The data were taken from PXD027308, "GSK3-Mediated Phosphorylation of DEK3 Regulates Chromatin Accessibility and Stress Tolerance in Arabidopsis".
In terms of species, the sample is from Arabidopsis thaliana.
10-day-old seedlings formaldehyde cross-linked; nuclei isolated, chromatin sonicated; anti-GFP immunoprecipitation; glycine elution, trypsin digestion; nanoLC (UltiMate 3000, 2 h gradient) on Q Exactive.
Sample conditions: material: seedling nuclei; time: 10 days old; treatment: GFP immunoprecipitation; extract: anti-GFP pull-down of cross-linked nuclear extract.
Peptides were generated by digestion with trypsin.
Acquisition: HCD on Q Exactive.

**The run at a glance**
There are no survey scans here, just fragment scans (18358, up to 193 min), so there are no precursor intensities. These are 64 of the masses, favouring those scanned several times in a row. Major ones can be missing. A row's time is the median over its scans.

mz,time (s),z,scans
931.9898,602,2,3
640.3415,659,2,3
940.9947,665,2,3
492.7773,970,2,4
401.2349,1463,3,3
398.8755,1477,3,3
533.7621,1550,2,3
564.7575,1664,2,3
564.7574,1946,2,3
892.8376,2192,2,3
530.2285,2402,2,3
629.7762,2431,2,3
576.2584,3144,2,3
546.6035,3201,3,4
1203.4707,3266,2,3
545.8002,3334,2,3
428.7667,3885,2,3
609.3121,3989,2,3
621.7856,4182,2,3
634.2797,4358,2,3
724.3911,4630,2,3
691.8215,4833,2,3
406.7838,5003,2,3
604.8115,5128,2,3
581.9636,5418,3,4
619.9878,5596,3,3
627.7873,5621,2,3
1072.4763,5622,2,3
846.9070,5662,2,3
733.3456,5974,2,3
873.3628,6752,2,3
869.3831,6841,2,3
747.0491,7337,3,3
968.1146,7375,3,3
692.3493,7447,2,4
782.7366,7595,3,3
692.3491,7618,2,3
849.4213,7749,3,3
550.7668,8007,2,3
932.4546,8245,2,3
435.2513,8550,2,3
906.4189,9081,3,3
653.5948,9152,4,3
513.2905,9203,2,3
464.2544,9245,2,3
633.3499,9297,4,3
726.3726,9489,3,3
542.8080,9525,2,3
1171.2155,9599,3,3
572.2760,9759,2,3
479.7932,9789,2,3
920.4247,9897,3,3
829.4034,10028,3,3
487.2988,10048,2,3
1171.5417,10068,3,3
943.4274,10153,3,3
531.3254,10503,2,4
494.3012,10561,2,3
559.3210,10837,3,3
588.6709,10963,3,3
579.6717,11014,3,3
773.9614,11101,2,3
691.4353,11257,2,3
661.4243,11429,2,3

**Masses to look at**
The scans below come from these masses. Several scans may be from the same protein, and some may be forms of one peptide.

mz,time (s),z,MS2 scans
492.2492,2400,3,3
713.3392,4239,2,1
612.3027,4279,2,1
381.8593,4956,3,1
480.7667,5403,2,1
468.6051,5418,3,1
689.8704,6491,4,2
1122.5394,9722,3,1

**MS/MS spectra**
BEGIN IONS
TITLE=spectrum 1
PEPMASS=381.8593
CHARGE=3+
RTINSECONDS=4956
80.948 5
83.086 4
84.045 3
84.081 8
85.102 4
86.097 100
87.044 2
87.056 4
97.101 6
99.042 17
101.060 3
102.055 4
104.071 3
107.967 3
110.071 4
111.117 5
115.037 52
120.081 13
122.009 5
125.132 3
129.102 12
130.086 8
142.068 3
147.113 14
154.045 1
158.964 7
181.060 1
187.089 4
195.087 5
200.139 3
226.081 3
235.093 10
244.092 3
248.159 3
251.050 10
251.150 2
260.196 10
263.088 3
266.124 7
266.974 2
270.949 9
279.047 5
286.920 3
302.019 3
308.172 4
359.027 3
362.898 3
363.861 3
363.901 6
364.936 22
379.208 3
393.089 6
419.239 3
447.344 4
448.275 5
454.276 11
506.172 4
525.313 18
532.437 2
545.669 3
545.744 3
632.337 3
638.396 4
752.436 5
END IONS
Candidate peptides:
  LC[+45.9877]ENIAGHLK (probable, 90%)
Marked peaks: 86.097 -> imm L/I; 525.313 -> y5+; 147.113 -> y1+; 129.102 -> y1-H2O+; 454.276 -> y4+; 260.196 -> y2+; 235.093 -> a2+; 130.086 -> y1-NH3+; 84.081 -> imm K-NH3; 266.124 -> internal-AGH; 393.089 -> internal-C[+45.9877]EN; 752.436 -> y7+; 308.172 -> internal-GHL; 102.055 -> imm E; 638.396 -> y6+; 87.056 -> imm N; 506.172 -> b4+; 110.071 -> imm H; 379.208 -> internal-IAGH; 263.088 -> b2+; 84.045 -> imm E-H2O

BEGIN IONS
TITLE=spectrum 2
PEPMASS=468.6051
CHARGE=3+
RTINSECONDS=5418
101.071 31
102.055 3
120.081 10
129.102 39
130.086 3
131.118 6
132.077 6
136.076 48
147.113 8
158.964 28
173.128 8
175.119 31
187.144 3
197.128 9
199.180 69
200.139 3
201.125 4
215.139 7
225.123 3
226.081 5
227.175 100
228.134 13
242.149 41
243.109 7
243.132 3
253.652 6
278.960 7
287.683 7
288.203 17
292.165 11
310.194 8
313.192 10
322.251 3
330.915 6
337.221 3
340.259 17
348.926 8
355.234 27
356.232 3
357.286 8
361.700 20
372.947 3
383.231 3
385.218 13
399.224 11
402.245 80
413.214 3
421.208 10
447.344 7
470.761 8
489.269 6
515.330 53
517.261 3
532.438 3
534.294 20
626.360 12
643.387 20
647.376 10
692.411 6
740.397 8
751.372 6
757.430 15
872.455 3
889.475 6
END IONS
Candidate peptides:
  YKELINQLNIR (confident, 99%)
Source protein: Small ribosomal subunit protein uS15c (rps15, P56805)
Marked peaks: 402.245 -> y3+; 515.330 -> y4+; 136.076 -> imm Y; 175.119 -> y1+; 101.071 -> imm Q; 534.294 -> b4+; 643.387 -> y5+; 288.203 -> y2+; 757.430 -> y6+; 385.218 -> y3-NH3+; 626.360 -> y5-NH3+; 292.165 -> b2+; 421.208 -> b3+; 647.376 -> b5+; 740.397 -> y6-NH3+; 889.475 -> b7+; 102.055 -> imm E; 517.261 -> b4-NH3+; 872.455 -> b7-NH3+

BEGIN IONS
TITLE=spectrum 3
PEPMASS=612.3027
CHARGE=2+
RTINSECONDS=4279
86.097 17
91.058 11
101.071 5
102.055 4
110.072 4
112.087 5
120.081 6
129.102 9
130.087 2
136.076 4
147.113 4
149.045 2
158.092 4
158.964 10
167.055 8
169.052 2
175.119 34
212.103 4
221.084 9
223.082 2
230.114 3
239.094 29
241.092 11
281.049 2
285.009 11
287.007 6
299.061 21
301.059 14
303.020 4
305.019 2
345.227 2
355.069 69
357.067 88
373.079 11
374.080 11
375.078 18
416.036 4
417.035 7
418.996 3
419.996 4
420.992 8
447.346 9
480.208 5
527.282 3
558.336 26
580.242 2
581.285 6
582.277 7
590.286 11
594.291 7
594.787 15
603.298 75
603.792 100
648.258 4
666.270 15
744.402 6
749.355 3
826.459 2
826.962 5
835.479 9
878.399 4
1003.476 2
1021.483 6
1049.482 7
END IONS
Candidate peptides:
  QTVEADVNGLR and a sodium ion in place of a proton (+21.982 Da), position not fixed by the fragments (probable, 90%)
Marked peaks: 603.792 -> prec-NH3++; 603.298 -> prec-H2O++; 175.119 -> y1+; 558.336 -> y5+; 86.097 -> imm L/I; 666.270 -> b6+; 1049.482 -> b10+; 744.402 -> y7+; 480.208 -> b4+; 101.071 -> a1+; 112.087 -> imm R-NH3; 158.092 -> y1-NH3+; 648.258 -> b6-H2O+; 878.399 -> y8-NH3+; 212.103 -> b2-H2O+; 230.114 -> b2+; 345.227 -> y3+

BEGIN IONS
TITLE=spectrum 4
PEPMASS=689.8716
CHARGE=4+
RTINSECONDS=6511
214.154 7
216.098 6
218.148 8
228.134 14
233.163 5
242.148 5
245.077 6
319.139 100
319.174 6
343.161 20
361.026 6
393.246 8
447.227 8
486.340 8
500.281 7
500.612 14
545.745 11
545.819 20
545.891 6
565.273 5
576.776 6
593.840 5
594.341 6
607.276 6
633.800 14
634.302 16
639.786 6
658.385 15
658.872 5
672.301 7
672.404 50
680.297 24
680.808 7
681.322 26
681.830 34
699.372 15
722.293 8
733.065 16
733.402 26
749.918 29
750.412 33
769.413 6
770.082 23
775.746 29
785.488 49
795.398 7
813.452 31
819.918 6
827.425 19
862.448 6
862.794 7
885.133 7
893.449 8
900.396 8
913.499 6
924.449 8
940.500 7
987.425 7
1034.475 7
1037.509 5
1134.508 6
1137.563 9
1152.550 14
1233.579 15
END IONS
Candidate peptides: not identified

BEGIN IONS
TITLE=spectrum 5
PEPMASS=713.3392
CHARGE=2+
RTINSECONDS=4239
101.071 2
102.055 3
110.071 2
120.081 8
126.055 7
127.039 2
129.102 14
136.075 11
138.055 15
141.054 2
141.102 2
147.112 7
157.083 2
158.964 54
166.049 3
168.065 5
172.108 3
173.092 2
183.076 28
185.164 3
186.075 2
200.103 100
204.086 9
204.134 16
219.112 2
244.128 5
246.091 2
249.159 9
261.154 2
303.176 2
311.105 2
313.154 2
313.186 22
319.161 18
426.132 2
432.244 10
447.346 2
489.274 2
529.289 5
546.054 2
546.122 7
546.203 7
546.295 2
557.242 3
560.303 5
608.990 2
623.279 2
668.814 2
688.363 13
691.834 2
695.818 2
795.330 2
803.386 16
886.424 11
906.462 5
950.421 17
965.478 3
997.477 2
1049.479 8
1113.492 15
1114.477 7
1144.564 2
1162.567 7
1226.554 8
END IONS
Candidate peptides:
  AQLYM(ox)DGAQIDGK (confident, 99%)
Source protein: Serine/arginine-rich splicing factor SR45 (SR45, Q9SEE9)
Marked peaks: 200.103 -> b2+; 183.076 -> b2-NH3+; 313.186 -> b3+; 319.161 -> y3+; 950.421 -> y9+; 204.134 -> y2+; 803.386 -> y8+; 1113.492 -> y10+; 129.102 -> y1-H2O+; 688.363 -> y7+; 136.075 -> imm Y; 886.424 -> y9-CH4SO+; 432.244 -> y4+; 1162.567 -> y11-CH4SO+; 147.112 -> y1+; 560.303 -> y5+; 172.108 -> a2+; 557.242 -> y10++; 426.132 -> internal-YM(ox)D; 795.330 -> b7+; 101.071 -> imm Q; 311.105 -> internal-YM(ox); 623.279 -> b5+; 668.814 -> y12-H2O++

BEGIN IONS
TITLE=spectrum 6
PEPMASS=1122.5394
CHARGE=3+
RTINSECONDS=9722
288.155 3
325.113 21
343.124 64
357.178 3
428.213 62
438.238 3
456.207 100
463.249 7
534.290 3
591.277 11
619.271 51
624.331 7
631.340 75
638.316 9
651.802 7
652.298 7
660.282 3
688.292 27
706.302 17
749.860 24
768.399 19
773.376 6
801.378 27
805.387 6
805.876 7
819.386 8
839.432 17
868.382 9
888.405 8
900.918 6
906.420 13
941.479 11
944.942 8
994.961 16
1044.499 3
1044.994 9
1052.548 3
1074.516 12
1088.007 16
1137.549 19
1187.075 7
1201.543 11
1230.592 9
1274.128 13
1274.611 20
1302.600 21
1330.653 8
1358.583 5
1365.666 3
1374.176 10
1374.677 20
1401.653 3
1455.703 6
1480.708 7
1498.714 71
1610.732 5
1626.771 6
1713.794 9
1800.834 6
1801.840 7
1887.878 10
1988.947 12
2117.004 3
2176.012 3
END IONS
Candidate peptides:
  [-17.0265]-QSSGLYSLSSVVSVTSSSQPVTC[+45.9877]NVAHPATNTK (probable, 90%)
Marked peaks: 456.207 -> b5+; 631.340 -> y6+; 1498.714 -> y14+; 343.124 -> b4+; 428.213 -> a5+; 619.271 -> b6+; 801.378 -> b8-H2O+; 688.292 -> b7-H2O+; 749.860 -> y14++; 1302.600 -> y12+; 325.113 -> b4-H2O+; 1374.677 -> y27++ isotope; 1137.549 -> y22++; 768.399 -> y7+; 839.432 -> y8+; 706.302 -> b7+; 1088.007 -> y21++; 994.961 -> y19++; 1274.128 -> y25++; 906.420 -> b9+; 1074.516 -> b11-H2O+; 591.277 -> a6+; 1201.543 -> y11+; 1887.878 -> y18+; 1374.176 -> y27++; 1713.794 -> y16+; 1230.592 -> y24++; 888.405 -> b9-H2O+; 819.386 -> b8+; 1330.653 -> y26++; 1801.840 -> y17+ isotope; 652.298 -> y12++ isotope; 651.802 -> y12++; 463.249 -> y4+; 1480.708 -> y14-H2O+; 1187.075 -> y23++; 805.387 -> y15-NH3++; 1455.703 -> y28++; 900.918 -> y17++; 1800.834 -> y17+; 1626.771 -> y15+; 1044.499 -> y20++; 1052.548 -> y10+; 534.290 -> y5+; 1401.653 -> y13+; 288.155 -> internal-SLS; 660.282 -> internal-PVTC[+45.9877]NV; 1365.666 -> y27-NH3++

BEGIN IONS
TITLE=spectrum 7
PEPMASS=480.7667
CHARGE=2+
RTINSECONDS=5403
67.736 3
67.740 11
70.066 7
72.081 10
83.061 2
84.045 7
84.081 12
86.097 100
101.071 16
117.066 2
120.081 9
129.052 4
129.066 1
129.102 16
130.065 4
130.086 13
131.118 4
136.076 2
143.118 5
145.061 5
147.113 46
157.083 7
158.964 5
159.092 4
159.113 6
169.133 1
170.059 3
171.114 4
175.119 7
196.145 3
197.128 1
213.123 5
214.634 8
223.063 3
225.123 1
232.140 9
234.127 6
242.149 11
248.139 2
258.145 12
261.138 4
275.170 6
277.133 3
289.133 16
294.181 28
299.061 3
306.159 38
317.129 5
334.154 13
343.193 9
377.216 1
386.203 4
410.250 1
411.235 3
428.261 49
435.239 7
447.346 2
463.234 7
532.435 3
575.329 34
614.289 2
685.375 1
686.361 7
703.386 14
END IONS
Candidate peptides:
  SGLQFPVGR (confident, 99%)
Source protein: Histone H2A (HTA12, F4KCF4)
Marked peaks: 86.097 -> imm L/I; 428.261 -> y4+; 575.329 -> y5+; 101.071 -> imm Q; 703.386 -> y6+; 258.145 -> b3+; 242.149 -> internal-LQ; 72.081 -> imm V; 232.140 -> y2+; 120.081 -> imm F; 214.634 -> y4++; 686.361 -> y6-NH3+; 70.066 -> imm P; 84.045 -> imm Q-NH3; 175.119 -> y1+; 143.118 -> internal-GL-CO; 145.061 -> b2+; 386.203 -> b4+; 171.114 -> internal-GL; 411.235 -> y4-NH3+; 117.066 -> a2+; 197.128 -> internal-PV; 410.250 -> y4-H2O+; 169.133 -> internal-PV-CO

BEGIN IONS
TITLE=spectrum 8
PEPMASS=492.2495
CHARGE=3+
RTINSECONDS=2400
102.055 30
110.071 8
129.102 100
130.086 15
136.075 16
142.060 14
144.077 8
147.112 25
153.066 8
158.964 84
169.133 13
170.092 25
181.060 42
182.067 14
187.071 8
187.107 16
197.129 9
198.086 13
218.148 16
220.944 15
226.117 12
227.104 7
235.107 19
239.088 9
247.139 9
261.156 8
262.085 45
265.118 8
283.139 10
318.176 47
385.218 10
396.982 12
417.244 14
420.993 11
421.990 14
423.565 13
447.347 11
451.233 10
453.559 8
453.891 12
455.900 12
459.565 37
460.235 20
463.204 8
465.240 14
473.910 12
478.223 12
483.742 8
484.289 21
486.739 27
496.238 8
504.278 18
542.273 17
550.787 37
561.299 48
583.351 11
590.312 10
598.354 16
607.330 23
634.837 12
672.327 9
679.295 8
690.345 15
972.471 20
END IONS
Candidate peptides: unknown

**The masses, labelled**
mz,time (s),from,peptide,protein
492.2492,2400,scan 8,not assigned,-
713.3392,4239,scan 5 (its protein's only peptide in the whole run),AQLYM(ox)DGAQIDGK,SR45 (rests on one peptide)
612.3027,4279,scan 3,"QTVEADVNGLR plus a sodium ion in place of a proton (+21.982 Da), site not determined",-
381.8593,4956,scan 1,LC[+45.9877]ENIAGHLK,-
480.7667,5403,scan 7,SGLQFPVGR,HTA12
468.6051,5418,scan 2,YKELINQLNIR,rps15
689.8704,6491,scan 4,not assigned,-
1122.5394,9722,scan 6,[-17.0265]-QSSGLYSLSSVVSVTSSSQPVTC[+45.9877]NVAHPATNTK,-